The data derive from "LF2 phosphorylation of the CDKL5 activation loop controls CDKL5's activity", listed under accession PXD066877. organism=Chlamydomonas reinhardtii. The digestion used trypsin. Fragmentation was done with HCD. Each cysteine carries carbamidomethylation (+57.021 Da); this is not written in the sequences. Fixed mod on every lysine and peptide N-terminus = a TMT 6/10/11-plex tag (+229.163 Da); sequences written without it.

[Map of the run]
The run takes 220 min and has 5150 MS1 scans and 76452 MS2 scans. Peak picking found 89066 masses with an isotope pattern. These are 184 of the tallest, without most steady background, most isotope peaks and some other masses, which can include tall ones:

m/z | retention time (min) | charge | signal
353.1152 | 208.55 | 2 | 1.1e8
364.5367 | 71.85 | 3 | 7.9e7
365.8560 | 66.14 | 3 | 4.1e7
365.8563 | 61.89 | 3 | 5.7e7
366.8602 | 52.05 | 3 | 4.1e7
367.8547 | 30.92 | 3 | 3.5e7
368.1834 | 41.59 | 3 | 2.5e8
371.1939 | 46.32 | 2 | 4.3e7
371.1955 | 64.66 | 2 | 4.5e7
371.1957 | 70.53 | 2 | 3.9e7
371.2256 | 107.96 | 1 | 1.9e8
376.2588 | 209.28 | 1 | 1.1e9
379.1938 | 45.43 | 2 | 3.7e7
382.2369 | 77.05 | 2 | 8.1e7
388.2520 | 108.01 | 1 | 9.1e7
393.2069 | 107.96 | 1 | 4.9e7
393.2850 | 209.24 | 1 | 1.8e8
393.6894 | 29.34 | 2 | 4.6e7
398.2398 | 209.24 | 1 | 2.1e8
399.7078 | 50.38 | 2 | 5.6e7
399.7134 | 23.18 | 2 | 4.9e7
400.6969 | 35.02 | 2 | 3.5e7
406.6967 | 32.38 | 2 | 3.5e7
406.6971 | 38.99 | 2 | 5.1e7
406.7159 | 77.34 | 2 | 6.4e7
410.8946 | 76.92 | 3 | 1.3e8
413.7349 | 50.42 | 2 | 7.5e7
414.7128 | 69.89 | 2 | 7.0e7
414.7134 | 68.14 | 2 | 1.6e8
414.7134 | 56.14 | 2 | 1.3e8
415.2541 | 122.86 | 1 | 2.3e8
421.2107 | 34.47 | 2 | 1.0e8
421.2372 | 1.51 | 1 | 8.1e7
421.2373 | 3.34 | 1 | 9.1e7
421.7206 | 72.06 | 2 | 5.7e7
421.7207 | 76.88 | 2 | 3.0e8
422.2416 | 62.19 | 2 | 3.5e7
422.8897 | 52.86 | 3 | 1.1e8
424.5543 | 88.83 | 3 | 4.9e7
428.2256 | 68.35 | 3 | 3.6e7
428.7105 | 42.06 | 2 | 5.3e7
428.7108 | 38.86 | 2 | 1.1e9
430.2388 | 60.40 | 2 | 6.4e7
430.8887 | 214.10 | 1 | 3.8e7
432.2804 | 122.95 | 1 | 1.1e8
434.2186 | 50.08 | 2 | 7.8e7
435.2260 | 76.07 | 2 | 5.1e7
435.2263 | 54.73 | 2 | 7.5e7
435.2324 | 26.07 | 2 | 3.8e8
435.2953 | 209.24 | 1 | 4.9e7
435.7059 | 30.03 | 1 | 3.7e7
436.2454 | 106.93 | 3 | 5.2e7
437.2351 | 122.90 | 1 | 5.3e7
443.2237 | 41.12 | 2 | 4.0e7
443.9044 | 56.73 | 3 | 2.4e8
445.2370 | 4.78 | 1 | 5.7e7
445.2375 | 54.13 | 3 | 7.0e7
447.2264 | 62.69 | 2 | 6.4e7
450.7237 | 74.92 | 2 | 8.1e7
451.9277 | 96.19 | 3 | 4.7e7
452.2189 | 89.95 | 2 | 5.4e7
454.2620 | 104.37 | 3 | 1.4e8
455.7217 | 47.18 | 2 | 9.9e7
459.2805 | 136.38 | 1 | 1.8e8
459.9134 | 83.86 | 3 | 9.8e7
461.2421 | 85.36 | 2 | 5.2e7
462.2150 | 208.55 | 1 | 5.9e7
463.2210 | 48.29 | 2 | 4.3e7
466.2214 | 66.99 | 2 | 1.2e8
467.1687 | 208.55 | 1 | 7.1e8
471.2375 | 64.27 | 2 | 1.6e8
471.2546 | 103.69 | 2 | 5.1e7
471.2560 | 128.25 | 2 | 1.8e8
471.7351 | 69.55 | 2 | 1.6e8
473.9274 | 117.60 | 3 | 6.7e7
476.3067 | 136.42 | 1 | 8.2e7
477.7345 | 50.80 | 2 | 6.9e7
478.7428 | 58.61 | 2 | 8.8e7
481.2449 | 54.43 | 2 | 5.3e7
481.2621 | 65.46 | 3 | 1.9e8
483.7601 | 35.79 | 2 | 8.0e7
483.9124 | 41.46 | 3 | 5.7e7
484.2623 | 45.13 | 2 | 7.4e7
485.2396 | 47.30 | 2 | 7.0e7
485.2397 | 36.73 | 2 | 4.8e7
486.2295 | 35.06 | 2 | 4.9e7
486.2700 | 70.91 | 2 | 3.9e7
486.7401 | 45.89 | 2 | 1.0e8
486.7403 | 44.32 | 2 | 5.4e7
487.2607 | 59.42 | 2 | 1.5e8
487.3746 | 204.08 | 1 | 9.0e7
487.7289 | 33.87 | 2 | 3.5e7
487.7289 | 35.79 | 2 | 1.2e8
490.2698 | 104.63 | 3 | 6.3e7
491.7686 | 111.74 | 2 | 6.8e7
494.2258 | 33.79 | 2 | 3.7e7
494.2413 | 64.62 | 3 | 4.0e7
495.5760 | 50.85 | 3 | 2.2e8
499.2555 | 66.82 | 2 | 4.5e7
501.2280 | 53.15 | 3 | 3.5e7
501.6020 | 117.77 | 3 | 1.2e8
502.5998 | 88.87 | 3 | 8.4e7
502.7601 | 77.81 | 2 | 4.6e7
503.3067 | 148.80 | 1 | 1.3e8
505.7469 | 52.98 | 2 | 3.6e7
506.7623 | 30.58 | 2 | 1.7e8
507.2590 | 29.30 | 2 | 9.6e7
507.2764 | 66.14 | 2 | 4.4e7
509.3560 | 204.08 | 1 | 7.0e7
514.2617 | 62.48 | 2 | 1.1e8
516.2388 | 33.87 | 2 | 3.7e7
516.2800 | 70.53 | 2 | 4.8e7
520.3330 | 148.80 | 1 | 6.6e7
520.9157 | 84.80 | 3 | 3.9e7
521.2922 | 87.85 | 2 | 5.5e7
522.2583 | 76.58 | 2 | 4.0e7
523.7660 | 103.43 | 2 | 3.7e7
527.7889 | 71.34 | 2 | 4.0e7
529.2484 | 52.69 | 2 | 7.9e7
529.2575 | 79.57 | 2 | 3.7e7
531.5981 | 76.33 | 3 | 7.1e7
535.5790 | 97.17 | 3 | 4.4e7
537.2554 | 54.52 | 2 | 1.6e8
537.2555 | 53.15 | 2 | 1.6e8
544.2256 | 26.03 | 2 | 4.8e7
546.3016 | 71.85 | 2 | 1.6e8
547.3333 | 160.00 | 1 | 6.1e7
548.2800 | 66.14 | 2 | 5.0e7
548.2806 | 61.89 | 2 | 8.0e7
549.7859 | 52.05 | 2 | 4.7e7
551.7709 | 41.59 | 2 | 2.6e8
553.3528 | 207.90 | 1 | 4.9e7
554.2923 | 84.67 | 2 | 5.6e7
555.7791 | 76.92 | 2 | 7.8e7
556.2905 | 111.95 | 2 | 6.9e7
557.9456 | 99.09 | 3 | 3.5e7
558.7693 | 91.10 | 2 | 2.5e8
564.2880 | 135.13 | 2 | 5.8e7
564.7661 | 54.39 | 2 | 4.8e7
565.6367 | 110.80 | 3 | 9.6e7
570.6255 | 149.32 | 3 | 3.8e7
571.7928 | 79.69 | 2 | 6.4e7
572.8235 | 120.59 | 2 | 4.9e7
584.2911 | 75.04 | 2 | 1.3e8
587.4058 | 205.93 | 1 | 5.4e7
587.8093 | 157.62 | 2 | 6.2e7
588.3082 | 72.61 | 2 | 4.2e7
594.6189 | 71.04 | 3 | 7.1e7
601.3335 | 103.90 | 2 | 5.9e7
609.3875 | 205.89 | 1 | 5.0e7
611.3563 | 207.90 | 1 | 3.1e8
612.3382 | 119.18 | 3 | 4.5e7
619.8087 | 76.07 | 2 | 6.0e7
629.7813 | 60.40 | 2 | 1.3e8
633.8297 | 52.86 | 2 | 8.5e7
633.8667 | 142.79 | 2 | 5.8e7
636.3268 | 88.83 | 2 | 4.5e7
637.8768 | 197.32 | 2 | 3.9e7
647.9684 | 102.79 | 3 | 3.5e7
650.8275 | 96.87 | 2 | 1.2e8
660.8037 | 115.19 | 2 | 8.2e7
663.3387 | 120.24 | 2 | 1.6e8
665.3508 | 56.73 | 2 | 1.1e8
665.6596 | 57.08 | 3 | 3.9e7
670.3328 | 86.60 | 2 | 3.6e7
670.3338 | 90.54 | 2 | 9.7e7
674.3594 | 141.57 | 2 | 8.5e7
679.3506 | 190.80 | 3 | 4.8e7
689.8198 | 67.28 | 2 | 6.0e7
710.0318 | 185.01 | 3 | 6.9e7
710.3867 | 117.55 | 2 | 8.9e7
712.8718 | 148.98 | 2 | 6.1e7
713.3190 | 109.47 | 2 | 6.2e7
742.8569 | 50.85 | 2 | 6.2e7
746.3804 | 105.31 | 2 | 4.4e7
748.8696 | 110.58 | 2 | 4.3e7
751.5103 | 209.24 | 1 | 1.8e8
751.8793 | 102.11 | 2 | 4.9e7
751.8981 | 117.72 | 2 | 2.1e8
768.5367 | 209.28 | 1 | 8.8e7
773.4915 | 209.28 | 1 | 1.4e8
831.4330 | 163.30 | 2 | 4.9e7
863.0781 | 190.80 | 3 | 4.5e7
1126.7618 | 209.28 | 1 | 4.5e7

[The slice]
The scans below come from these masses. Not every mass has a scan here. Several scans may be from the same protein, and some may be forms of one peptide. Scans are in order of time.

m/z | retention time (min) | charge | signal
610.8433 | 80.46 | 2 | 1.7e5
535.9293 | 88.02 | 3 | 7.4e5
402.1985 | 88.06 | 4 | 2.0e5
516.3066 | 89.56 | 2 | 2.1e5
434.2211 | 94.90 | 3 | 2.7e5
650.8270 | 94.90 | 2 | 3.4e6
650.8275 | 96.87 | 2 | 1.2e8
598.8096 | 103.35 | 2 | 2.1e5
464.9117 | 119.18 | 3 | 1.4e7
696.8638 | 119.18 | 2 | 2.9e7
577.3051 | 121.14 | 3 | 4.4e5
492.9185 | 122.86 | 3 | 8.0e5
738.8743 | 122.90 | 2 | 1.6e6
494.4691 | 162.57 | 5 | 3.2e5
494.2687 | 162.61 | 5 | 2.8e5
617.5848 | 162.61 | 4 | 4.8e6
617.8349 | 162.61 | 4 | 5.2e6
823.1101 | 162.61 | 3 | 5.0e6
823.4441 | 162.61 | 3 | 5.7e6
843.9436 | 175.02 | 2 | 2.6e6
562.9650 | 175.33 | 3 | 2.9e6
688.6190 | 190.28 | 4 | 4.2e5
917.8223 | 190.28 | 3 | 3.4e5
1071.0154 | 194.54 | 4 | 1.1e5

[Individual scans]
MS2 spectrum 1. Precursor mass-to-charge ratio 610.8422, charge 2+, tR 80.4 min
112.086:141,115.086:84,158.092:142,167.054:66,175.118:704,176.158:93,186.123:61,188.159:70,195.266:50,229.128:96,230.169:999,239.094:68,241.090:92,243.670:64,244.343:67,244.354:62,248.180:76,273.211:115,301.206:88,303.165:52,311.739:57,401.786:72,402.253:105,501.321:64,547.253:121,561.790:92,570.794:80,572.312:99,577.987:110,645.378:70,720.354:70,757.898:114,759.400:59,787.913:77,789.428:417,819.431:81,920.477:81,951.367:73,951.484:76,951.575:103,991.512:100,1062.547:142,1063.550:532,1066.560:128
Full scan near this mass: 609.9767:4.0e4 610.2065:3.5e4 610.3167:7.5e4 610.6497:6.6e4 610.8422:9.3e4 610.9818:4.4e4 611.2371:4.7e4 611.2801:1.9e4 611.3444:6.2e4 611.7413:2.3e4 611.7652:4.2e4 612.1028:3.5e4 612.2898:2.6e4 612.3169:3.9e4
Marked peaks: 112.09 imm. R-NH3, 158.09 y1-NH3, 175.12 y1, 229.13 y2-NH3, 230.17 tag ion, 273.21 a1, 301.21 b1, 402.25 b2, 501.32 b3, 645.38 b5, 720.35 y8, 789.43 b7, 819.43 y9, 920.48 y10
Top hit: ATVSGSGVSAR 99%
Source protein: Flagellar associated protein (CHLRE_05g245701v5, A0A2K3DS96)

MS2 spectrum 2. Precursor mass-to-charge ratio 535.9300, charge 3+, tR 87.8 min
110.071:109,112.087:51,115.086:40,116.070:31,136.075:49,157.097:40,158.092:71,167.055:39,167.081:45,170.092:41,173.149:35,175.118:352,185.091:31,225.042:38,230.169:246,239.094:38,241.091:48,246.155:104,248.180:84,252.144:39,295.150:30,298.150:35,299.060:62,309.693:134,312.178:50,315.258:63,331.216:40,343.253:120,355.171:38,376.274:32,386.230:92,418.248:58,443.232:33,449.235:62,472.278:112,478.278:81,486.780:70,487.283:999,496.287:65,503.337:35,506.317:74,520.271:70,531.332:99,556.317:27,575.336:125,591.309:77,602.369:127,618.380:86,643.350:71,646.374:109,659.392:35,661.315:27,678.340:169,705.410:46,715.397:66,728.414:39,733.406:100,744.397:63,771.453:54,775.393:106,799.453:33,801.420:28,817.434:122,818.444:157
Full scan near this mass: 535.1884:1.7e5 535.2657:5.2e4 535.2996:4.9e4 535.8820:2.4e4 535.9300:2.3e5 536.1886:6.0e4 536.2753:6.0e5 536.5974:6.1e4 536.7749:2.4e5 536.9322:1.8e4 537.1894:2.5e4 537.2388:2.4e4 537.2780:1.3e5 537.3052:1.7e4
Marked peaks: 110.07 imm. H, 112.09 imm. R-NH3, 136.08 imm. Y, 158.09 y1-NH3, 175.12 y1, 230.17 tag ion, 295.15 y2-NH3, 312.18 y2, 315.26 a1, 343.25 b1, 449.24 y3, 506.32 b2, 520.27 y4, 575.34 b3-H3PO4, 591.31 y5, 646.37 b4-H3PO4, 661.32 y6-NH3, 678.34 y6, 733.41 b5-H3PO4, 775.39 y7
Top hit: IYS(ph)ASPSAAHHR 90% or IYSAS(ph)PSAAHHR 5%
Source protein: Flagellar associated protein (CHLRE_05g245701v5, A0A2K3DS96)

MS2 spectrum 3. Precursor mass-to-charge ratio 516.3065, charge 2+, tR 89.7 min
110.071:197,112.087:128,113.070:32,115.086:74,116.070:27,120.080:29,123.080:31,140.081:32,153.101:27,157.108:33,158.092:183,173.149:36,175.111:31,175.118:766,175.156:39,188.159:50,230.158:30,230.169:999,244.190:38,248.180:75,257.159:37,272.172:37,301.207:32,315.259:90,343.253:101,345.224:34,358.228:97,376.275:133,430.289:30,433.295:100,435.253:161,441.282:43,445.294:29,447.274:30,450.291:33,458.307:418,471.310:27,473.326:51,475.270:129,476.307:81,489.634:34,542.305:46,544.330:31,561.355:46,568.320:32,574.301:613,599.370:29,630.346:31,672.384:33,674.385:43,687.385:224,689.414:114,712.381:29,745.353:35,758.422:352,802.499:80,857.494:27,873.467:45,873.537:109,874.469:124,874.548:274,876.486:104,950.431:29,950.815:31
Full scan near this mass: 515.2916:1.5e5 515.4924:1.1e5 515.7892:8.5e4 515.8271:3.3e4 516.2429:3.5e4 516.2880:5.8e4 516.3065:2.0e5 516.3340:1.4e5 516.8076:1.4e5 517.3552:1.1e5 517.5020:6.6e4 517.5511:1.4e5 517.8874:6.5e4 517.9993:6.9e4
Marked peaks: 112.09 imm. R-NH3, 157.11 y1-H2O, 158.09 y1-NH3, 175.12 y1, 230.17 tag ion, 257.16 y2-NH3, 345.22 y3, 358.23 b1, 441.28 y4-NH3, 458.31 y4, 574.30 b3, 674.39 y6, 687.39 b4, 758.42 b5, 857.49 b6
Top hit: QTDIAVR 95%
Source protein: Flagellar associated protein (CHLRE_05g245701v5, A0A2K3DS96)

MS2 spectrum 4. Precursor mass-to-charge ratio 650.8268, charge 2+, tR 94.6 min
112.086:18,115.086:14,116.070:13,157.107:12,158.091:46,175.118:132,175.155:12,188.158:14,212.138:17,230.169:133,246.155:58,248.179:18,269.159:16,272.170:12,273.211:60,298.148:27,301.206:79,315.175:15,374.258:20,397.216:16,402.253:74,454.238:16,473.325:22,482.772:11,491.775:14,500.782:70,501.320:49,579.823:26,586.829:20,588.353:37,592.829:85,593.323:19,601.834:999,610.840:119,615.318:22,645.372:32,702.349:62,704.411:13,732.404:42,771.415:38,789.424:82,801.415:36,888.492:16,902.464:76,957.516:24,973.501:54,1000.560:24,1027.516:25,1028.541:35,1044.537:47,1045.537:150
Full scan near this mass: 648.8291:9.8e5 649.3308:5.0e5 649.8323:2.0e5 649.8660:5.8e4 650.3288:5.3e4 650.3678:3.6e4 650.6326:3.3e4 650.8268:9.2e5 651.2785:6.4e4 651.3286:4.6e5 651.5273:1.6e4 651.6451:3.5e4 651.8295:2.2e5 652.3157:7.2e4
Compared with scan 1, this peptide measures about 79.97 Da heavier. Shared peaks include scan 1's b1, b2, b3, b5, b7 and y1.
Marked peaks: 112.09 imm. R-NH3, 157.11 y1-H2O, 158.09 y1-NH3, 175.12 y1, 230.17 tag ion, 246.16 y2, 273.21 a1, 301.21 b1, 315.18 y3-H3PO4, 374.26 a2, 402.25 b2, 473.33 a3, 501.32 b3, 588.35 b4, 601.83 parent-H3PO4++, 615.32 y7-H3PO4, 645.37 b5, 702.35 y8-H3PO4, 704.41 a6, 732.40 b6, 771.42 b7-H2O, 789.42 b7, 801.42 y9-H3PO4, 888.49 b8, 902.46 y10-H3PO4, 957.52 b9-H3PO4, 1028.54 b10-H3PO4
Top hit: ATVSGSGVS(ph)AR 99%
Source protein: Flagellar associated protein (CHLRE_05g245701v5, A0A2K3DS96)

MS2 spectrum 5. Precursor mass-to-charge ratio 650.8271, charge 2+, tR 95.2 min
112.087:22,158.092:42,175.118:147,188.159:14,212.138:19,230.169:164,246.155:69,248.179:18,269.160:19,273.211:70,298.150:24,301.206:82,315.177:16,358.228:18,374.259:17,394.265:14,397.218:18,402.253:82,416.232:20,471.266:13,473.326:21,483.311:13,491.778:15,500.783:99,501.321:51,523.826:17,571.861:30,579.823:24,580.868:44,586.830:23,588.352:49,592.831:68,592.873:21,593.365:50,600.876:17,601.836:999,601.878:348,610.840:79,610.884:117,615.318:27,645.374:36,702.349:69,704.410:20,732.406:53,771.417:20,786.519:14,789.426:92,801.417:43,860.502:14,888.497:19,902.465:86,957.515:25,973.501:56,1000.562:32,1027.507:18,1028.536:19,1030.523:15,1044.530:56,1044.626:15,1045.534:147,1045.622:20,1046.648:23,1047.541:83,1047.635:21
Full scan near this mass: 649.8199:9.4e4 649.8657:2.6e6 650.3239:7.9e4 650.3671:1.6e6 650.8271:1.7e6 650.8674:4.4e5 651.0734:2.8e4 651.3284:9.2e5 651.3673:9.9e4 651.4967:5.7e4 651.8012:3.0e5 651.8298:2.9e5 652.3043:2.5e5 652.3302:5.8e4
Same precursor as scan 4. Shared peaks include that scan's b3, b4, b5, b6, b7, b8, y1 and y2.
Marked peaks: 112.09 imm. R-NH3, 158.09 y1-NH3, 175.12 y1, 230.17 tag ion, 246.16 y2, 273.21 a1, 301.21 b1, 315.18 y3-H3PO4, 374.26 a2, 402.25 b2, 471.27 y5-H3PO4, 473.33 a3, 483.31 b3-H2O, 501.32 b3, 588.35 b4, 601.84 parent-H3PO4++, 615.32 y7-H3PO4, 645.37 b5, 702.35 y8-H3PO4, 704.41 a6, 732.41 b6, 771.42 b7-H2O, 789.43 b7, 801.42 y9-H3PO4, 860.50 a8, 888.50 b8, 902.47 y10-H3PO4, 957.52 b9-H3PO4
Top hit: ATVSGSGVS(ph)AR 99%
Source protein: Flagellar associated protein (CHLRE_05g245701v5, A0A2K3DS96)

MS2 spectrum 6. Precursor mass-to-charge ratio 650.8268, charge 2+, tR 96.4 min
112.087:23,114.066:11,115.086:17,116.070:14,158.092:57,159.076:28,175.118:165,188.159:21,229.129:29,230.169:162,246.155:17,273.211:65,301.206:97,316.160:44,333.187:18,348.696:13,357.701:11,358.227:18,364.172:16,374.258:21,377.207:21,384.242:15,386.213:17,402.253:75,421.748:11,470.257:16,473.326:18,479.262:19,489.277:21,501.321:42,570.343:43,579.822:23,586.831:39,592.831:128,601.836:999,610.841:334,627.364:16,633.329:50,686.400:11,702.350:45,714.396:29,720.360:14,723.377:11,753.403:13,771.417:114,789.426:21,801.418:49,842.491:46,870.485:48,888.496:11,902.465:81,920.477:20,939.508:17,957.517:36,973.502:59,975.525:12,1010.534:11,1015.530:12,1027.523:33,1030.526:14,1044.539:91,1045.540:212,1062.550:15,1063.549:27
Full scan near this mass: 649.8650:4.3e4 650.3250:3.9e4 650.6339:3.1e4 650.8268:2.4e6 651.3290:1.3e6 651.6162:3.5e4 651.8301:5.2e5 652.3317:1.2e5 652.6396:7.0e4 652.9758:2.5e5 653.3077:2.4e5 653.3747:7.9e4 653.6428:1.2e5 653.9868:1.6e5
Same precursor as scan 4, but 2 min later. A modification may sit on another residue here, which would move the fragments between the two sites. The peaks in common include scan 4's b1, b2, b3, y1 and y2.
Marked peaks: 112.09 imm. R-NH3, 158.09 y1-NH3, 159.08 SA internal, 175.12 y1, 229.13 y2-NH3, 230.17 tag ion, 246.16 y2, 273.21 a1, 301.21 b1, 316.16 y3-NH3, 333.19 y3, 374.26 a2, 384.24 b2-H2O, 402.25 b2, 473.33 a3, 489.28 y5, 501.32 b3, 570.34 b4-H3PO4, 601.84 parent-H3PO4++, 627.36 b5-H3PO4, 633.33 y7, 702.35 y8-H3PO4, 714.40 b6-H3PO4, 771.42 b7-H3PO4, 801.42 y9-H3PO4, 870.49 b8-H3PO4, 902.47 y10-H3PO4, 957.52 b9-H3PO4
Top hit: ATVS(ph)GSGVSAR 99%
Source protein: Flagellar associated protein (CHLRE_05g245701v5, A0A2K3DS96)

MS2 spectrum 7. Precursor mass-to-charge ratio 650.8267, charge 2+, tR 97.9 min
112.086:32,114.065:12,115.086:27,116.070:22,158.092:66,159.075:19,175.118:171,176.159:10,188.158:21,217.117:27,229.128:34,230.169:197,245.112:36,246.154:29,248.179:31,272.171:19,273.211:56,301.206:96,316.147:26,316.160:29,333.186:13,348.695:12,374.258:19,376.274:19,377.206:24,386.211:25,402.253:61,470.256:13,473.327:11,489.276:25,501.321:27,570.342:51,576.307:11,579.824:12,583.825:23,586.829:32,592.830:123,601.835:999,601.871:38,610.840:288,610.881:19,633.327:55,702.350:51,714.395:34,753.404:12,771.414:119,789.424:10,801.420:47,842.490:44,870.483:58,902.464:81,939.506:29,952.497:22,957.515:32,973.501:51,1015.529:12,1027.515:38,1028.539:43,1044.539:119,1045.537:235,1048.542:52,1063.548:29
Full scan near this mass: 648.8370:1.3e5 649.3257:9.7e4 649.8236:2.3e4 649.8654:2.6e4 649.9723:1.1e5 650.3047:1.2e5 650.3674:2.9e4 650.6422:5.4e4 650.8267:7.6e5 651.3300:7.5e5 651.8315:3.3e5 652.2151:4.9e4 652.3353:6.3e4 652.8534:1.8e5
The same precursor as scan 4, but 3 min later. A modification may sit on another residue here, which would move the fragments between the two sites. Recurring here: scan 4's b1, b2, b3, y1 and y2.
Marked peaks: 112.09 imm. R-NH3, 158.09 y1-NH3, 159.08 SA internal, 175.12 y1, 229.13 y2-NH3, 230.17 tag ion, 246.15 y2, 273.21 a1, 301.21 b1, 316.16 y3-NH3, 333.19 y3, 374.26 a2, 402.25 b2, 473.33 a3, 489.28 y5, 501.32 b3, 570.34 b4-H3PO4, 576.31 y6, 601.84 parent-H3PO4++, 633.33 y7, 702.35 y8-H3PO4, 714.40 b6-H3PO4, 771.41 b7-H3PO4, 801.42 y9-H3PO4, 870.48 b8-H3PO4, 902.46 y10-H3PO4, 957.52 b9-H3PO4
Top hit: ATVS(ph)GSGVSAR 99%
Source protein: Flagellar associated protein (CHLRE_05g245701v5, A0A2K3DS96)

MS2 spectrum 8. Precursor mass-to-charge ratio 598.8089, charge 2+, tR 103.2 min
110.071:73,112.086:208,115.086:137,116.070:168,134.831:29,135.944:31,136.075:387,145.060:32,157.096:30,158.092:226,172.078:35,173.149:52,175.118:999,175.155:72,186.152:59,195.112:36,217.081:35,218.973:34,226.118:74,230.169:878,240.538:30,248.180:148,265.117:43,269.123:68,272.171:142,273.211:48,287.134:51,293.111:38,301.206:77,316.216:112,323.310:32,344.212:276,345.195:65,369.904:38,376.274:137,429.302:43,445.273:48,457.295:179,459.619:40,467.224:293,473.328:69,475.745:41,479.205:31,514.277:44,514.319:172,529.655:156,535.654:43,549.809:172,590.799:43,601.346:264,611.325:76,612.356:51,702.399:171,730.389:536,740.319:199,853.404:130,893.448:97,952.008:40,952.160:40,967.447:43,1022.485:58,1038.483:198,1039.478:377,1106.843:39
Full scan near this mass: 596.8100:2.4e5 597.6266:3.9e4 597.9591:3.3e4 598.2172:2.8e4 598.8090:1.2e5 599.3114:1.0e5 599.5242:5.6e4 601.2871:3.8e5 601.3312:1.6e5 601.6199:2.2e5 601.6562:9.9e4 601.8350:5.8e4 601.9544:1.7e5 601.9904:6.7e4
Marked peaks: 112.09 imm. R-NH3, 136.08 imm. Y, 145.06 GS internal, 158.09 y1-NH3, 175.12 y1, 217.08 SE internal, 230.17 tag ion, 265.12 EY-CO internal, 287.13 y2-NH3, 293.11 EY internal, 316.22 a1, 344.21 b1, 429.30 a2, 457.30 b2, 467.22 y3, 514.32 b3, 601.35 b4, 702.40 a5, 730.39 b5, 740.32 y6, 853.40 y7, 893.45 b6, 1022.49 b7
Top hit: NLGSEYER 99%
Source protein: Flagellar associated protein (CHLRE_05g245701v5, A0A2K3DS96)

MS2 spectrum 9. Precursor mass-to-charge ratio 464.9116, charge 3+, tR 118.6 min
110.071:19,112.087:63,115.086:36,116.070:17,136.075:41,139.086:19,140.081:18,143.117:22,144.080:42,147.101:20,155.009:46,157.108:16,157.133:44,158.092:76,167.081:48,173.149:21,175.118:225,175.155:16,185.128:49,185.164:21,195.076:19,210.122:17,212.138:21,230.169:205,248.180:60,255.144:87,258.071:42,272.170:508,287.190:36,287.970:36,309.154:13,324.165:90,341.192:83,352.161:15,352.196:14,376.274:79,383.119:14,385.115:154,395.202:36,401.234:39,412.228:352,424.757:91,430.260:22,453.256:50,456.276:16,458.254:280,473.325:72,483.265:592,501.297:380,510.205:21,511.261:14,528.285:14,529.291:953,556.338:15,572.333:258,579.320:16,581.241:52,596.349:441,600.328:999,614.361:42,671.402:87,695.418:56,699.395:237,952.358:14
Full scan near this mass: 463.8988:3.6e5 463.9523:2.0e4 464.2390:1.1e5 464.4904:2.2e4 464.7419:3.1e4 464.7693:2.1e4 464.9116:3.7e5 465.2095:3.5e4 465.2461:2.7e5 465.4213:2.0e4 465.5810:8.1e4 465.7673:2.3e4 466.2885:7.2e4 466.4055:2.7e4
Marked peaks: 112.09 imm. R-NH3, 157.11 y1-H2O, 157.13 LA-CO internal, 158.09 y1-NH3, 175.12 y1, 185.13 LA internal, 230.17 tag ion, 255.14 y2-NH3, 272.17 y2, 287.19 b1, 341.19 y3-H3PO4, 401.23 b3, 412.23 y4-H3PO4, 430.26 a4, 458.25 b4, 483.27 y5-H3PO4, 501.30 a5, 510.21 y4, 529.29 b5, 572.33 a6, 581.24 y5, 596.35 y6-H3PO4, 600.33 b6, 671.40 a7, 695.42 y7-H3PO4, 699.40 b7
Top hit: GGGGAAVLAAS(ph)PR 99%
Source protein: Flagellar associated protein (CHLRE_05g245701v5, A0A2K3DS96)

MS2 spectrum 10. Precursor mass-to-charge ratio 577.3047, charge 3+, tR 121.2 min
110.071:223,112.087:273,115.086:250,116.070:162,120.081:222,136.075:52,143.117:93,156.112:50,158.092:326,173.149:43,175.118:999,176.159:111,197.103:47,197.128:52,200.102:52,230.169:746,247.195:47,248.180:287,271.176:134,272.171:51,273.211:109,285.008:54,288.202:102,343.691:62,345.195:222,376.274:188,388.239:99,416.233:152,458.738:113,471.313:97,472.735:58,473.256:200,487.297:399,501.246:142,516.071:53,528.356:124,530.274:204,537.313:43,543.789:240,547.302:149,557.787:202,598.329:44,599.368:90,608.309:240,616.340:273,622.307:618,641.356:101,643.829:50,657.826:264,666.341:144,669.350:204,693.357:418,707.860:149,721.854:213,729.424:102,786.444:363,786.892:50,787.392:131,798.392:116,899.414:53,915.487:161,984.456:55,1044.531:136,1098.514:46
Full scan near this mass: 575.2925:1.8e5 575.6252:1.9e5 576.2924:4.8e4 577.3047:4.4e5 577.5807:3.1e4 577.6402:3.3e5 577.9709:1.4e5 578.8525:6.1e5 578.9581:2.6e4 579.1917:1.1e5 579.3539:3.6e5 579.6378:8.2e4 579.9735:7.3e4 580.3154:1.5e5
Marked peaks: 112.09 imm. R-NH3, 158.09 y1-NH3, 175.12 y1, 200.10 AQ internal, 230.17 tag ion, 271.18 y2-NH3, 288.20 y2, 343.69 b5++, 345.20 b1, 388.24 a2, 416.23 b2, 472.74 b7++, 473.26 b3, 487.30 y4, 501.25 b8++, 530.27 b4, 557.79 b9++, 598.33 y5-H2O, 616.34 y5, 622.31 b10++, 657.83 b11++, 669.35 b5-NH3, 693.36 y13++, 721.85 b12++, 729.42 y6, 786.44 y7, 798.39 b6-NH3, 915.49 y8, 984.46 b8-NH3, 1044.53 y9
Top hit: DAGGREEGLEAQLR 99%
Source protein: Flagellar associated protein (CHLRE_05g245701v5, A0A2K3DS96)

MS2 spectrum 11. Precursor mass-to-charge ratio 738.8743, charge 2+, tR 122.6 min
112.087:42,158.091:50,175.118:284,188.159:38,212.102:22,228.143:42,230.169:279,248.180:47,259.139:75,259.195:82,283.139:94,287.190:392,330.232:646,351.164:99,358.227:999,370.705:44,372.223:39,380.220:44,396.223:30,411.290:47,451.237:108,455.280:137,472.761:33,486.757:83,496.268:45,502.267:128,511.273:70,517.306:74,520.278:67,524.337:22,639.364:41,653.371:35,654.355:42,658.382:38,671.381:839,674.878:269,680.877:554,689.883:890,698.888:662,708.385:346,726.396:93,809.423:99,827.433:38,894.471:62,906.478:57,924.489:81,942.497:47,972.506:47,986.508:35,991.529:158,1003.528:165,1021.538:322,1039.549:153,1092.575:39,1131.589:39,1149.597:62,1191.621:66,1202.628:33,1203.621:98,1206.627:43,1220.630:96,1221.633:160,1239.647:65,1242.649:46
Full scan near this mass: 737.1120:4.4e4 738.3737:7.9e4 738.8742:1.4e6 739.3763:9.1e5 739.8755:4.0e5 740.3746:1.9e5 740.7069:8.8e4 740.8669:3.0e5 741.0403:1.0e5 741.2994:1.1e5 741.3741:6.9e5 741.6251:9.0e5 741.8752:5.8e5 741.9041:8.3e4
Marked peaks: 112.09 imm. R-NH3, 158.09 y1-NH3, 175.12 y1, 212.10 PGG internal, 230.17 tag ion, 259.14 y2-NH3, 259.20 a1, 283.14 PGGA internal, 287.19 b1, 330.23 a2, 358.23 b2, 370.71 y8-H3PO4++, 372.22 y3-NH3, 396.22 PGGAL internal, 455.28 b3, 511.27 y11-H3PO4++, 517.31 y5, 639.36 b5, 653.37 y7-H2O, 654.36 y7-NH3, 671.38 y7, 689.88 parent-H3PO4++, 708.39 b6-H3PO4, 827.43 y9-H3PO4, 924.49 y10-H3PO4, 1021.54 y11-H3PO4, 1092.58 y12-H3PO4
Top hit: GAPPSS(ph)PGGALTR 99%
Source protein: Flagellar associated protein (CHLRE_05g245701v5, A0A2K3DS96)

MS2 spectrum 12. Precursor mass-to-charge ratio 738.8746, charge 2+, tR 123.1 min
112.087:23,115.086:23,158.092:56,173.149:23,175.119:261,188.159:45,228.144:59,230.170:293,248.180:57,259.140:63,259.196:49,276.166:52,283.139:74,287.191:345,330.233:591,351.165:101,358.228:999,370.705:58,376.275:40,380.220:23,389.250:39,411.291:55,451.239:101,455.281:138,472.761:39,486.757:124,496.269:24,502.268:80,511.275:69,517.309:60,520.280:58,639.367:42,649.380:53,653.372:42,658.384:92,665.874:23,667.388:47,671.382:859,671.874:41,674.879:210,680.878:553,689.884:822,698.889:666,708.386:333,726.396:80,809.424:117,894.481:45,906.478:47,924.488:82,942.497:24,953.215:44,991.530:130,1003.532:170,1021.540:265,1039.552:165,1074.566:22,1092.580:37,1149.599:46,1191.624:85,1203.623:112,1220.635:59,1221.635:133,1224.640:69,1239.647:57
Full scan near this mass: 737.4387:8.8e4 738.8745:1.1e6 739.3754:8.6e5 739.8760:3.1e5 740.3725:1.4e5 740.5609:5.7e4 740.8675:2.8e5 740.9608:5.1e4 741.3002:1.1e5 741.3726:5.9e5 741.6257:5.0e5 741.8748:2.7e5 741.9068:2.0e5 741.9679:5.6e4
The same precursor as scan 11. Shared peaks include that scan's b1, b2, b3, b5, y1, y5 and y7.
Marked peaks: 112.09 imm. R-NH3, 158.09 y1-NH3, 175.12 y1, 230.17 tag ion, 259.14 y2-NH3, 259.20 a1, 276.17 y2, 283.14 PGGA internal, 287.19 b1, 330.23 a2, 358.23 b2, 370.71 y8-H3PO4++, 389.25 y3, 455.28 b3, 511.28 y11-H3PO4++, 517.31 y5, 639.37 b5, 653.37 y7-H2O, 671.38 y7, 689.88 parent-H3PO4++, 708.39 b6-H3PO4, 924.49 y10-H3PO4, 1021.54 y11-H3PO4, 1092.58 y12-H3PO4
Top hit: GAPPSS(ph)PGGALTR 99%
Source protein: Flagellar associated protein (CHLRE_05g245701v5, A0A2K3DS96)

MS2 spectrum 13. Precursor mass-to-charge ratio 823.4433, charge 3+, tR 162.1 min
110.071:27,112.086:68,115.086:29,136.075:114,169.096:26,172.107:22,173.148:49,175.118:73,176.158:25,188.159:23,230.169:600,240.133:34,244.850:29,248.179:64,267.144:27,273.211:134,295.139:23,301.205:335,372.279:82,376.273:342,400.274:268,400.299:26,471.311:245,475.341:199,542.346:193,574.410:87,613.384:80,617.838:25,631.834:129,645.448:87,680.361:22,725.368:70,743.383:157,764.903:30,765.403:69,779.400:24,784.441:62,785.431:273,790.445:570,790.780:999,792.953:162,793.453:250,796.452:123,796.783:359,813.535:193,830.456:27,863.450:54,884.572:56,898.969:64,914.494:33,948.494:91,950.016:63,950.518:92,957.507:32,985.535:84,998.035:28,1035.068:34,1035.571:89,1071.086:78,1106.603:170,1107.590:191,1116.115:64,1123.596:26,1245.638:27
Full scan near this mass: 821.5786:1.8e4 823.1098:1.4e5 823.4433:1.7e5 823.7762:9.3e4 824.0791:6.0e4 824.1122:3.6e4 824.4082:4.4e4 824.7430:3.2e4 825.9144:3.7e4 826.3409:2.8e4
Marked peaks: 112.09 imm. R-NH3, 136.08 imm. Y, 169.10 AP internal, 230.17 tag ion, 240.13 APA internal, 273.21 a1, 301.21 b1, 372.28 a2, 376.27 y1, 400.27 b2, 471.31 b3, 475.34 y2, 542.35 b4, 574.41 y3, 613.38 b5, 631.83 b11++, 645.45 y4, 680.36 b12++, 743.38 b14-H3PO4++, 785.43 b7, 790.45 parent-H3PO4+++, 790.78 parent-H3PO4+++ M+1, 792.95 y14-H3PO4++, 793.45 y14-H3PO4++ M+1, 813.54 y6, 884.57 y7, 914.49 y17-H3PO4++, 948.49 b8, 950.02 y18-H3PO4++, 950.52 y18-H3PO4++ M+1, 985.54 y19-H3PO4++, 1035.07 y20-H3PO4++, 1035.57 y20-H3PO4++ M+1, 1245.64 b11-NH3
Top hit: AVAAAGDYTGRPGS(ph)APAAVVK via the M+1 peak 99%
Source protein: Flagellar associated protein (CHLRE_05g245701v5, A0A2K3DS96)

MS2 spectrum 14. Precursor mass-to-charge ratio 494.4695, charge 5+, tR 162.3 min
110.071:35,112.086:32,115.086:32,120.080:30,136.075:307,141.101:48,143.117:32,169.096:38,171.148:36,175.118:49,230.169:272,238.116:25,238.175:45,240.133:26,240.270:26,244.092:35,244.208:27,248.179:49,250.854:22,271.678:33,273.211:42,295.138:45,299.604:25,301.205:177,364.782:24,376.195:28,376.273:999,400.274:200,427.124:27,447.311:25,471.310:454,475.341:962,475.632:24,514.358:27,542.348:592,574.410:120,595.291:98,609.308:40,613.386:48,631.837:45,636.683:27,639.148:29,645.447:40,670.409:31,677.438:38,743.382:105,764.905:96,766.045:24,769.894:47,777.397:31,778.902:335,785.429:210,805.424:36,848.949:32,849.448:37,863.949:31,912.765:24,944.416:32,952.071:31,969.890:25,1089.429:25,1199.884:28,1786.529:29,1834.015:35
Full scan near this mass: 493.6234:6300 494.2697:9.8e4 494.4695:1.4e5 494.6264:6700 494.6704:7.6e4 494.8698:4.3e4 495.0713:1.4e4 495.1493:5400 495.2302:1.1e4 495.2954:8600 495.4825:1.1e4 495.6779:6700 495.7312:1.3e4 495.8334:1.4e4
Marked peaks: 112.09 imm. R-NH3, 136.08 imm. Y, 141.10 AP-CO internal, 169.10 AP internal, 230.17 tag ion, 238.18 y2++, 240.13 APA internal, 244.09 AGD internal, 273.21 a1, 301.21 b1, 376.27 y1, 400.27 b2, 471.31 b3, 475.34 y2, 542.35 b4, 574.41 y3, 613.39 b5, 631.84 b11++, 645.45 y4, 670.41 b6, 743.38 b14-H3PO4++, 778.90 b15-H3PO4++, 785.43 b7
Top hit: AVAAAGDYTGRPGS(ph)APAAVVK via the M+1 peak 95%
Source protein: Flagellar associated protein (CHLRE_05g245701v5, A0A2K3DS96)

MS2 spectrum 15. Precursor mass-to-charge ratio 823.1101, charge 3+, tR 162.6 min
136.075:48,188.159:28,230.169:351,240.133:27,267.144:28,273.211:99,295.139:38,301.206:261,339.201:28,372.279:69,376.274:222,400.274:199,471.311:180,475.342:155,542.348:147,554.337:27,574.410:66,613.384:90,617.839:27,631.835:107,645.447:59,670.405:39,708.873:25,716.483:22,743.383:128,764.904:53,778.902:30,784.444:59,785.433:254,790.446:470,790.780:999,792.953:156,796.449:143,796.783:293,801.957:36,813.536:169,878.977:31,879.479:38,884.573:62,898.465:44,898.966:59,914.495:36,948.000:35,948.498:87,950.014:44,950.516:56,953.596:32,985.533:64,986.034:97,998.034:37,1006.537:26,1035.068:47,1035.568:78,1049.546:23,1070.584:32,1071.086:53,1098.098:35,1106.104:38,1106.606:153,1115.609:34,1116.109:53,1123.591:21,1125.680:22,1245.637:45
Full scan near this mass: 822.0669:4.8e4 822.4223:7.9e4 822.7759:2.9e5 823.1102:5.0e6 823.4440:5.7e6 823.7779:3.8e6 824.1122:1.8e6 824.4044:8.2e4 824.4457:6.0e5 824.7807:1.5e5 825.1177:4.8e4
Marked peaks: 136.08 imm. Y, 230.17 tag ion, 240.13 APA internal, 273.21 a1, 301.21 b1, 339.20 PAAV internal, 372.28 a2, 376.27 y1, 400.27 b2, 471.31 b3, 475.34 y2, 542.35 b4, 554.34 y10-H3PO4++, 574.41 y3, 613.38 b5, 631.84 b11++, 645.45 y4, 670.41 b6, 708.87 b13++, 716.48 y5, 743.38 b14-H3PO4++, 778.90 b15-H3PO4++, 785.43 b7, 790.45 parent-H3PO4+++, 790.78 parent-H3PO4+++ M+1, 792.95 y14-H3PO4++, 813.54 y6, 878.98 y16-H3PO4++, 879.48 y16-H3PO4++ M+1, 884.57 y7, 898.47 b18-H3PO4++, 898.97 b18-H3PO4++ M+1, 914.50 y17-H3PO4++, 948.00 b19-H3PO4++, 948.50 b8, 950.01 y18-H3PO4++, 950.52 y18-H3PO4++ M+1, 953.60 y8-H3PO4, 985.53 y19-H3PO4++, 986.03 y19-H3PO4++ M+1, 1035.07 y20-H3PO4++, 1035.57 y20-H3PO4++ M+1, 1049.55 b9, 1245.64 b11-NH3
Top hit: AVAAAGDYTGRPGS(ph)APAAVVK 99%
Source protein: Flagellar associated protein (CHLRE_05g245701v5, A0A2K3DS96)

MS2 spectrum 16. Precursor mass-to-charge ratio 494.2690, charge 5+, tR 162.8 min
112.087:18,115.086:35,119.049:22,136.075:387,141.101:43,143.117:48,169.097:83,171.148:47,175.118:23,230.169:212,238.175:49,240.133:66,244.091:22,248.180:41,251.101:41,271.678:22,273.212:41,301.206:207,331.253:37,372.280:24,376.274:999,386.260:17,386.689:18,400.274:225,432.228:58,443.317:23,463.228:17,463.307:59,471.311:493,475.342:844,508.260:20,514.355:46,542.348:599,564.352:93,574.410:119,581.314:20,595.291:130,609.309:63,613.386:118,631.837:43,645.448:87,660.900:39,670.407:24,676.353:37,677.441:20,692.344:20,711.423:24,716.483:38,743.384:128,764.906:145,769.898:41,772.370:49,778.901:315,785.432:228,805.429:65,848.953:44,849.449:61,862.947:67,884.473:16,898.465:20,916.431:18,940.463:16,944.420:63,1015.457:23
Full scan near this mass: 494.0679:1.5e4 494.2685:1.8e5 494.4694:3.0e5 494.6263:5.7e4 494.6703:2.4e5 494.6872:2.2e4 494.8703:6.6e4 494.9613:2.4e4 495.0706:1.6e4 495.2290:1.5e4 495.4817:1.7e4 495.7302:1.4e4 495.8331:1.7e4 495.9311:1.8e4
The same neutral mass as scan 15, in a different charge state and at about the same time. Shared peaks include scan 15's b6, b7, b11++, y1, y2, y3, y4 and y5.
Marked peaks: 112.09 imm. R-NH3, 136.08 imm. Y, 141.10 AP-CO internal, 169.10 AP internal, 230.17 tag ion, 238.18 y2++, 240.13 APA internal, 244.09 AGD internal, 273.21 a1, 301.21 b1, 372.28 a2, 376.27 y1, 400.27 b2, 443.32 a3, 471.31 b3, 475.34 y2, 514.36 a4, 542.35 b4, 574.41 y3, 613.39 b5, 631.84 b11++, 645.45 y4, 660.90 y12-H3PO4++, 670.41 b6, 711.42 y13-H3PO4++, 716.48 y5, 743.38 b14-H3PO4++, 778.90 b15-H3PO4++, 785.43 b7, 862.95 b17-H3PO4++, 898.47 b18-H3PO4++
Top hit: AVAAAGDYTGRPGS(ph)APAAVVK 98%
Source protein: Flagellar associated protein (CHLRE_05g245701v5, A0A2K3DS96)

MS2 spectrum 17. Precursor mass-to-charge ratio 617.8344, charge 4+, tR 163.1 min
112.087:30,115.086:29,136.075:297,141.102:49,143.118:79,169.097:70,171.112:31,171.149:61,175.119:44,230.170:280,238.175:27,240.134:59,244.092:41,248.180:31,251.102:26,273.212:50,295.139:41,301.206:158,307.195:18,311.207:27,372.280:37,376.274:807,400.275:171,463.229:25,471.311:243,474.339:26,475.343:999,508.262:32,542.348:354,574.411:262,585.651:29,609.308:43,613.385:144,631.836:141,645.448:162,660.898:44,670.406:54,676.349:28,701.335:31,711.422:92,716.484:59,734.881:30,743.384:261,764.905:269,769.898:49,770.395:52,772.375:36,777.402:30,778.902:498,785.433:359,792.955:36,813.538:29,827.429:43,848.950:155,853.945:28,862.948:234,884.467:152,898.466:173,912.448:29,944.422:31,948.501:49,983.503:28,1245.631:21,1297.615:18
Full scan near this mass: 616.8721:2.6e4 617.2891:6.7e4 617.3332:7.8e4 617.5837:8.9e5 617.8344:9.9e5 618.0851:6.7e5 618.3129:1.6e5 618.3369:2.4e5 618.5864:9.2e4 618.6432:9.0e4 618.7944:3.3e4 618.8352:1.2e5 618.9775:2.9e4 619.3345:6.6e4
Marked peaks: 112.09 imm. R-NH3, 136.08 imm. Y, 141.10 AP-CO internal, 143.12 VA-CO internal, 169.10 AP internal, 171.11 VA internal, 230.17 tag ion, 238.18 y2++, 240.13 APA internal, 244.09 AGD internal, 273.21 a1, 301.21 b1, 372.28 a2, 376.27 y1, 400.28 b2, 471.31 b3, 475.34 y2, 542.35 b4, 574.41 y3, 613.39 b5, 631.84 b11++, 645.45 y4, 660.90 y12-H3PO4++, 670.41 b6, 711.42 y13-H3PO4++, 716.48 y5, 743.38 b14-H3PO4++, 778.90 b15-H3PO4++, 785.43 b7, 792.96 y14-H3PO4++, 813.54 y6, 827.43 b16-H3PO4++, 862.95 b17-H3PO4++, 898.47 b18-H3PO4++, 948.50 b8, 1245.63 b11-NH3
Top hit: AVAAAGDYTGRPGS(ph)APAAVVK via the M+1 peak 99%
Source protein: Flagellar associated protein (CHLRE_05g245701v5, A0A2K3DS96)

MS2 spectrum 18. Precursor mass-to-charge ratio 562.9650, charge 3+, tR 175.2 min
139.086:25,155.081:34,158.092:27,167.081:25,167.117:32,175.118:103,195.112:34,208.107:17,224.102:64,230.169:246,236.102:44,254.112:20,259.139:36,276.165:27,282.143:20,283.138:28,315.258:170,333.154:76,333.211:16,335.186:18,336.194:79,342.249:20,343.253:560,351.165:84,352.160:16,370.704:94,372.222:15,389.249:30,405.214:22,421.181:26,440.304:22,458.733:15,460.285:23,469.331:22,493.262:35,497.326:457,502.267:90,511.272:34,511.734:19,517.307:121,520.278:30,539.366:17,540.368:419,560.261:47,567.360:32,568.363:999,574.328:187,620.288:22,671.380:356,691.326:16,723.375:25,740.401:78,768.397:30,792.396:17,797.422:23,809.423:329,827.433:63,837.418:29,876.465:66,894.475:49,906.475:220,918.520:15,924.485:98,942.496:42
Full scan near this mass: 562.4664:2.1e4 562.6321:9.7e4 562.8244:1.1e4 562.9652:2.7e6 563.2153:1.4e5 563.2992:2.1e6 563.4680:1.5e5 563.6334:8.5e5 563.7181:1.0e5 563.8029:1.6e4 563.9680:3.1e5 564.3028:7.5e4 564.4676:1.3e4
Against scan 12, this peptide measures about 210.14 Da heavier. Shared peaks include scan 12's y1, y2, y3, y5 and y7. Moved by the same mass: that scan's b1 to 497.33 (b3 here), b2 to 568.36 (b4 here).
Marked peaks: 155.08 PG internal, 158.09 y1-NH3, 167.12 PP-CO internal, 175.12 y1, 195.11 PP internal, 230.17 tag ion, 259.14 y2-NH3, 276.17 y2, 282.14 PPS internal, 283.14 PGGA internal, 315.26 a1, 336.19 y7++, 343.25 b1, 370.70 y8-H3PO4++, 372.22 y3-NH3, 389.25 y3, 440.30 b2, 460.29 y4, 469.33 a3, 497.33 b3, 511.27 y11-H3PO4++, 511.73 y10++, 517.31 y5, 540.37 a4, 560.26 y11++, 568.36 b4, 574.33 y6, 671.38 y7, 740.40 y8-H3PO4, 827.43 y9-H3PO4, 918.52 b8-H3PO4, 924.49 y10-H3PO4
Top hit: LPGAPPSS(ph)PGGALTR 98%
Source protein: Flagellar associated protein (CHLRE_05g245701v5, A0A2K3DS96)

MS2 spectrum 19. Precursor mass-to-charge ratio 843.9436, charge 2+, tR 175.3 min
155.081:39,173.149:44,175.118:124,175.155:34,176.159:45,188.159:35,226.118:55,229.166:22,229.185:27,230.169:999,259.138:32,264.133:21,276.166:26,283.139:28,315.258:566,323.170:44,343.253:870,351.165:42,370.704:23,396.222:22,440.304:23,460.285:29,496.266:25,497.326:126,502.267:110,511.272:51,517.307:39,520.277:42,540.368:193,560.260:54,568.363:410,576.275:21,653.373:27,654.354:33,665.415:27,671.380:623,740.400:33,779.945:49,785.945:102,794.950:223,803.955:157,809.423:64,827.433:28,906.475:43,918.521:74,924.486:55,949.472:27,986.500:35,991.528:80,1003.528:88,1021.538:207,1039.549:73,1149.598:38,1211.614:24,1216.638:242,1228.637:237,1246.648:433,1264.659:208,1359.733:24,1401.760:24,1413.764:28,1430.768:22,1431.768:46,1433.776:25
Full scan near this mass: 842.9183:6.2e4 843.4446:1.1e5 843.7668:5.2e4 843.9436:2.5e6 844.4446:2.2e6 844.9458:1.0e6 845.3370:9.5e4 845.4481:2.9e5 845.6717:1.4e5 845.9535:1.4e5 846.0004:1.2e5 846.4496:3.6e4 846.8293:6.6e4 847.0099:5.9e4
Same neutral mass as scan 18, in a different charge state and at about the same time. Shared peaks include that scan's b3, b4, y1, y2, y4, y5, y7 and y11++.
Marked peaks: 155.08 PG internal, 175.12 y1, 226.12 PGA internal, 230.17 tag ion, 259.14 y2-NH3, 276.17 y2, 283.14 PGGA internal, 315.26 a1, 323.17 PGAP internal, 343.25 b1, 370.70 y8-H3PO4++, 396.22 PGGAL internal, 440.30 b2, 460.29 y4, 497.33 b3, 511.27 y11-H3PO4++, 517.31 y5, 540.37 a4, 560.26 y11++, 568.36 b4, 653.37 y7-H2O, 654.35 y7-NH3, 665.42 b5, 671.38 y7, 740.40 y8-H3PO4, 794.95 parent-H3PO4++, 827.43 y9-H3PO4, 918.52 b8-H3PO4, 924.49 y10-H3PO4, 1021.54 y11-H3PO4, 1149.60 y13-H3PO4, 1246.65 y14-H3PO4
Top hit: LPGAPPSS(ph)PGGALTR 95%
Source protein: Flagellar associated protein (CHLRE_05g245701v5, A0A2K3DS96)

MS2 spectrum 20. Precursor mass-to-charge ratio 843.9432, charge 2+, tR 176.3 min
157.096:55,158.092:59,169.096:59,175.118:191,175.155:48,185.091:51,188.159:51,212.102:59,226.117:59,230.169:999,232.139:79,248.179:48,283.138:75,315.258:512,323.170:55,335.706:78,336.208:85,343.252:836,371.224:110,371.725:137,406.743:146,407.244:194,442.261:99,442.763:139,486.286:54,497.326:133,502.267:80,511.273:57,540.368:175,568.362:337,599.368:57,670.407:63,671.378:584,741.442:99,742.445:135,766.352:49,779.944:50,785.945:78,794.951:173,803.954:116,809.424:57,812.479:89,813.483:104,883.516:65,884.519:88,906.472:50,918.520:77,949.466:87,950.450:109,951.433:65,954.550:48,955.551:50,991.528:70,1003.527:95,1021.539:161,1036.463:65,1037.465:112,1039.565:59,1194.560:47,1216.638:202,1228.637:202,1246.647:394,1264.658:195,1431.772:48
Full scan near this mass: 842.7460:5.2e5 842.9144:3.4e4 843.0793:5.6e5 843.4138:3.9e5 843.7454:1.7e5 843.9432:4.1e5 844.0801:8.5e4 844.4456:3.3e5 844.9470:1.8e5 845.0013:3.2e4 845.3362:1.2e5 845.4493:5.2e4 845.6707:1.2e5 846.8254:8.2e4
Same precursor as scan 19. The peaks in common include that scan's b1, b3, b4, y1 and y7.
Marked peaks: 158.09 y1-NH3, 175.12 y1, 212.10 PGG internal, 226.12 PGA internal, 230.17 tag ion, 283.14 PGGA internal, 315.26 a1, 323.17 PGAP internal, 343.25 b1, 497.33 b3, 511.27 y11-H3PO4++, 540.37 a4, 568.36 b4, 671.38 y7, 794.95 parent-H3PO4++, 918.52 b8-H3PO4, 1021.54 y11-H3PO4, 1246.65 y14-H3PO4
Top hit: LPGAPPSS(ph)PGGALTR 75% or LPGAPPS(ph)SPGGALTR 10%
Source protein: Flagellar associated protein (CHLRE_05g245701v5, A0A2K3DS96)

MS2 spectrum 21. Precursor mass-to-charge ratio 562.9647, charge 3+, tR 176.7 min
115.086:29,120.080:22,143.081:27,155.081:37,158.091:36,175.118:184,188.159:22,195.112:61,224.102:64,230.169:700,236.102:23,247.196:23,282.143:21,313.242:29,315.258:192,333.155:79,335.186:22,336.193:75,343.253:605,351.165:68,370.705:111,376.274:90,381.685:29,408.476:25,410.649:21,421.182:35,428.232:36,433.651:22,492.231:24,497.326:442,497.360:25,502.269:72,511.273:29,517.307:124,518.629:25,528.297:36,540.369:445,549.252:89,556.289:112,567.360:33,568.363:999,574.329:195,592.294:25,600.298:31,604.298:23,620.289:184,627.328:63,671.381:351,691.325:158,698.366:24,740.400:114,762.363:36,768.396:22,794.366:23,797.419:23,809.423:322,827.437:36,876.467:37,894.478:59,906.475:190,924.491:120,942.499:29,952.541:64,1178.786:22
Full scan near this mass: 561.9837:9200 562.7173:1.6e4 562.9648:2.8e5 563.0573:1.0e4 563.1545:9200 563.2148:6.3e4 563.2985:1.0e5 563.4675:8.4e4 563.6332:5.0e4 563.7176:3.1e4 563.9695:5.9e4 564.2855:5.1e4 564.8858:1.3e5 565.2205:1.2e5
Same neutral mass as scan 19, at another charge. Recurring here: scan 19's b1, b3, b4, y1, y5 and y7.
Marked peaks: 155.08 PG internal, 158.09 y1-NH3, 175.12 y1, 195.11 PP internal, 230.17 tag ion, 282.14 PPS internal, 315.26 a1, 336.19 y7++, 343.25 b1, 370.71 y8-H3PO4++, 497.33 b3, 511.27 y11-H3PO4++, 517.31 y5, 540.37 a4, 568.36 b4, 574.33 y6, 671.38 y7, 740.40 y8-H3PO4, 827.44 y9-H3PO4, 924.49 y10-H3PO4
Top hit: LPGAPPSS(ph)PGGALTR 98%
Source protein: Flagellar associated protein (CHLRE_05g245701v5, A0A2K3DS96)

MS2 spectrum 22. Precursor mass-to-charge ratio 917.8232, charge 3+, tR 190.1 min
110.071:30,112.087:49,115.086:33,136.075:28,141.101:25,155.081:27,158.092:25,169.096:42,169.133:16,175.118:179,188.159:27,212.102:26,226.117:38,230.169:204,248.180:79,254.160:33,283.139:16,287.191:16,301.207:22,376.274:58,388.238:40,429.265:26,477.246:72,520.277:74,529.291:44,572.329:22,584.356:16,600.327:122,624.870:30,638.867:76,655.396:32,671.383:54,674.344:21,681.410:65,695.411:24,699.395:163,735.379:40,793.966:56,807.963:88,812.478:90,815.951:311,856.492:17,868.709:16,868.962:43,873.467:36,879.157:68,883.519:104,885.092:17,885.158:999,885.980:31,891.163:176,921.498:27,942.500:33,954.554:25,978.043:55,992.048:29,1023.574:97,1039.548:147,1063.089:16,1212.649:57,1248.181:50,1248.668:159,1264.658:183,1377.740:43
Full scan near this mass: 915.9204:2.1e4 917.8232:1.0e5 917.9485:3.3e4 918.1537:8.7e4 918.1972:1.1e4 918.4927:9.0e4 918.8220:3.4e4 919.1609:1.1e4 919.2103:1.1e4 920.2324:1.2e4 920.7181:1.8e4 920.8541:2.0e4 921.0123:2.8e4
Relative to scan 12, the neutral mass is about 1274.71 Da heavier. The peaks in common include that scan's b1, y1 and y7.
Marked peaks: 112.09 imm. R-NH3, 141.10 AP-CO internal, 155.08 PG internal, 158.09 y1-NH3, 169.10 AP internal, 175.12 y1, 212.10 PGG internal, 226.12 PGA internal, 230.17 tag ion, 254.16 PR internal, 283.14 PGGA internal, 287.19 b1, 520.28 y11++, 529.29 b5, 572.33 a6, 600.33 b6, 638.87 b13-H3PO4++, 671.38 y7, 695.41 b14-H3PO4++, 699.40 b7, 807.96 b17-H3PO4++, 812.48 b8, 815.95 y17++, 856.49 b18-H3PO4++, 883.52 b9, 885.16 parent-H3PO4+++, 885.98 y19-H3PO4++, 921.50 y20-H3PO4++, 942.50 y10, 954.55 b10, 978.04 y21-H3PO4++, 992.05 b21-H3PO4++, 1023.57 b11-H3PO4, 1039.55 y11, 1063.09 y23-H3PO4++, 1264.66 y14, 1377.74 y15
Top hit: GGGGAAVLAAS(ph)PRLPGAPPSSPGGALTR 99%
Source protein: Flagellar associated protein (CHLRE_05g245701v5, A0A2K3DS96)

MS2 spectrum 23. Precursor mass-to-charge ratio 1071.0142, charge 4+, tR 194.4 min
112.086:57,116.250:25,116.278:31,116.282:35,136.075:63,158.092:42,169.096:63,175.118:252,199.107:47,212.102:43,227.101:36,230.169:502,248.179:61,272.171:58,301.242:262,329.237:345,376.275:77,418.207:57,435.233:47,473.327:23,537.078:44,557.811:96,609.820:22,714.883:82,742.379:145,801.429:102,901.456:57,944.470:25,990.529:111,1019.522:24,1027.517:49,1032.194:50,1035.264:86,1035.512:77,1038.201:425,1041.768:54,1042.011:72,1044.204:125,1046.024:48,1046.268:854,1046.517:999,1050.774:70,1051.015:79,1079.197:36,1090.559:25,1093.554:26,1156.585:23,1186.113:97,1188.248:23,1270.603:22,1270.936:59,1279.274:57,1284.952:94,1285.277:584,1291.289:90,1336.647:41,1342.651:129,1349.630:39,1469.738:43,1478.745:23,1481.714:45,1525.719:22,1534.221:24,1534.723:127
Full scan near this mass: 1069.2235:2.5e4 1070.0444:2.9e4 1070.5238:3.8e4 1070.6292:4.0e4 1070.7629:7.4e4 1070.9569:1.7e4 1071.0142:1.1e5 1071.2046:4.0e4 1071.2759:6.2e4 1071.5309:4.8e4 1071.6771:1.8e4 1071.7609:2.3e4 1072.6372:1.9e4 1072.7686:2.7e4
Marked peaks: 112.09 imm. R-NH3, 136.08 imm. Y, 158.09 y1-NH3, 175.12 y1, 230.17 tag ion, 301.24 a1, 329.24 b1, 418.21 y3-NH3, 435.23 y3, 557.81 b9-H3PO4++, 1019.52 y10, 1046.27 parent-H3PO4++++, 1046.52 parent-H3PO4++++ M+1, 1090.56 y11, 1093.55 b21-H3PO4++, 1270.60 y24++, 1342.65 b24++, 1349.63 y26++, 1481.71 y14, 1525.72 y30-H2O++, 1534.72 y30++
Top hit: VPTAYAGS(ph)RPTTAASTSSGPNPFRDEFN(deam)AASAGLANPYR via the M+1 peak 45% or VPTAY(ph)AGSRPTTAASTSSGPNPFRDEFNAASAGLANPYR via the M+2 peak 15% or VPT(ph)AYAGSRPTTAASTSSGPNPFRDEFNAASAGLANPYR via the M+2 peak 15% or VPTAYAGS(ph)RPTTAASTSSGPNPFRDEFNAASAGLANPYR via the M+2 peak 10%
Source protein: Flagellar associated protein (CHLRE_05g245701v5, A0A2K3DS96)

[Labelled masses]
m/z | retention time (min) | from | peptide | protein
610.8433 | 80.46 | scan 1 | ATVSGSGVSAR | Flagellar associated protein (A0A2K3DS96)
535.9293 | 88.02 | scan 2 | IYS(ph)ASPSAAHHR (site uncertain) | Flagellar associated protein (A0A2K3DS96)
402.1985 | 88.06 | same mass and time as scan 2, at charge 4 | IYS(ph)ASPSAAHHR (site uncertain) | Flagellar associated protein (A0A2K3DS96)
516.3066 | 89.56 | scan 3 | QTDIAVR | Flagellar associated protein (A0A2K3DS96)
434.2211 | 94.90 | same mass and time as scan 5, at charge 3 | ATVSGSGVS(ph)AR | Flagellar associated protein (A0A2K3DS96)
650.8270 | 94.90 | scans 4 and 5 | ATVSGSGVS(ph)AR | Flagellar associated protein (A0A2K3DS96)
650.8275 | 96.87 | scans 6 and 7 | ATVS(ph)GSGVSAR | Flagellar associated protein (A0A2K3DS96)
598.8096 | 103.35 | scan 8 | NLGSEYER | Flagellar associated protein (A0A2K3DS96)
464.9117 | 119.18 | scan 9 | GGGGAAVLAAS(ph)PR | Flagellar associated protein (A0A2K3DS96)
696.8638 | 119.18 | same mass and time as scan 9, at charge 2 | GGGGAAVLAAS(ph)PR | Flagellar associated protein (A0A2K3DS96)
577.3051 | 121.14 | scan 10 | DAGGREEGLEAQLR | Flagellar associated protein (A0A2K3DS96)
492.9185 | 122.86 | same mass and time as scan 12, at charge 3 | GAPPSS(ph)PGGALTR | Flagellar associated protein (A0A2K3DS96)
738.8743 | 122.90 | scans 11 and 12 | GAPPSS(ph)PGGALTR | Flagellar associated protein (A0A2K3DS96)
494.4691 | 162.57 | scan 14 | AVAAAGDYTGRPGS(ph)APAAVVK via the M+1 peak | Flagellar associated protein (A0A2K3DS96)
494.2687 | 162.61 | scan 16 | AVAAAGDYTGRPGS(ph)APAAVVK | Flagellar associated protein (A0A2K3DS96)
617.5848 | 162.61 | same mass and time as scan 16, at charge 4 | AVAAAGDYTGRPGS(ph)APAAVVK | Flagellar associated protein (A0A2K3DS96)
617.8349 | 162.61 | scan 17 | AVAAAGDYTGRPGS(ph)APAAVVK via the M+1 peak | Flagellar associated protein (A0A2K3DS96)
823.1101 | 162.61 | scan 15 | AVAAAGDYTGRPGS(ph)APAAVVK | Flagellar associated protein (A0A2K3DS96)
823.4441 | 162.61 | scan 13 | AVAAAGDYTGRPGS(ph)APAAVVK via the M+1 peak | Flagellar associated protein (A0A2K3DS96)
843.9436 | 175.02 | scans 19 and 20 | LPGAPPSS(ph)PGGALTR | Flagellar associated protein (A0A2K3DS96)
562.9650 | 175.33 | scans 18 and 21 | LPGAPPSS(ph)PGGALTR | Flagellar associated protein (A0A2K3DS96)
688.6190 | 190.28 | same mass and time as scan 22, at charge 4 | GGGGAAVLAAS(ph)PRLPGAPPSSPGGALTR | Flagellar associated protein (A0A2K3DS96)
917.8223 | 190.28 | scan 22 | GGGGAAVLAAS(ph)PRLPGAPPSSPGGALTR | Flagellar associated protein (A0A2K3DS96)
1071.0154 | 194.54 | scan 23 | VPTAYAGS(ph)RPTTAASTSSGPNPFRDEFN(deam)AASAGLANPYR via the M+1 peak (modification uncertain) | Flagellar associated protein (A0A2K3DS96)

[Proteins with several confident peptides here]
- Scans 1, 2, 3, 4, 5, 6, 7, 8, 9, 10, 11, 12, 13, 14, 15, 16, 17, 18, 19, 20, 21, 22 and 23: 11 peptides of Flagellar associated protein (CHLRE_05g245701v5, A0A2K3DS96). These scans cover residues 511-571, 648-654, 693-700, 739-752, 896-906 and 916-954 of its 1326 residues.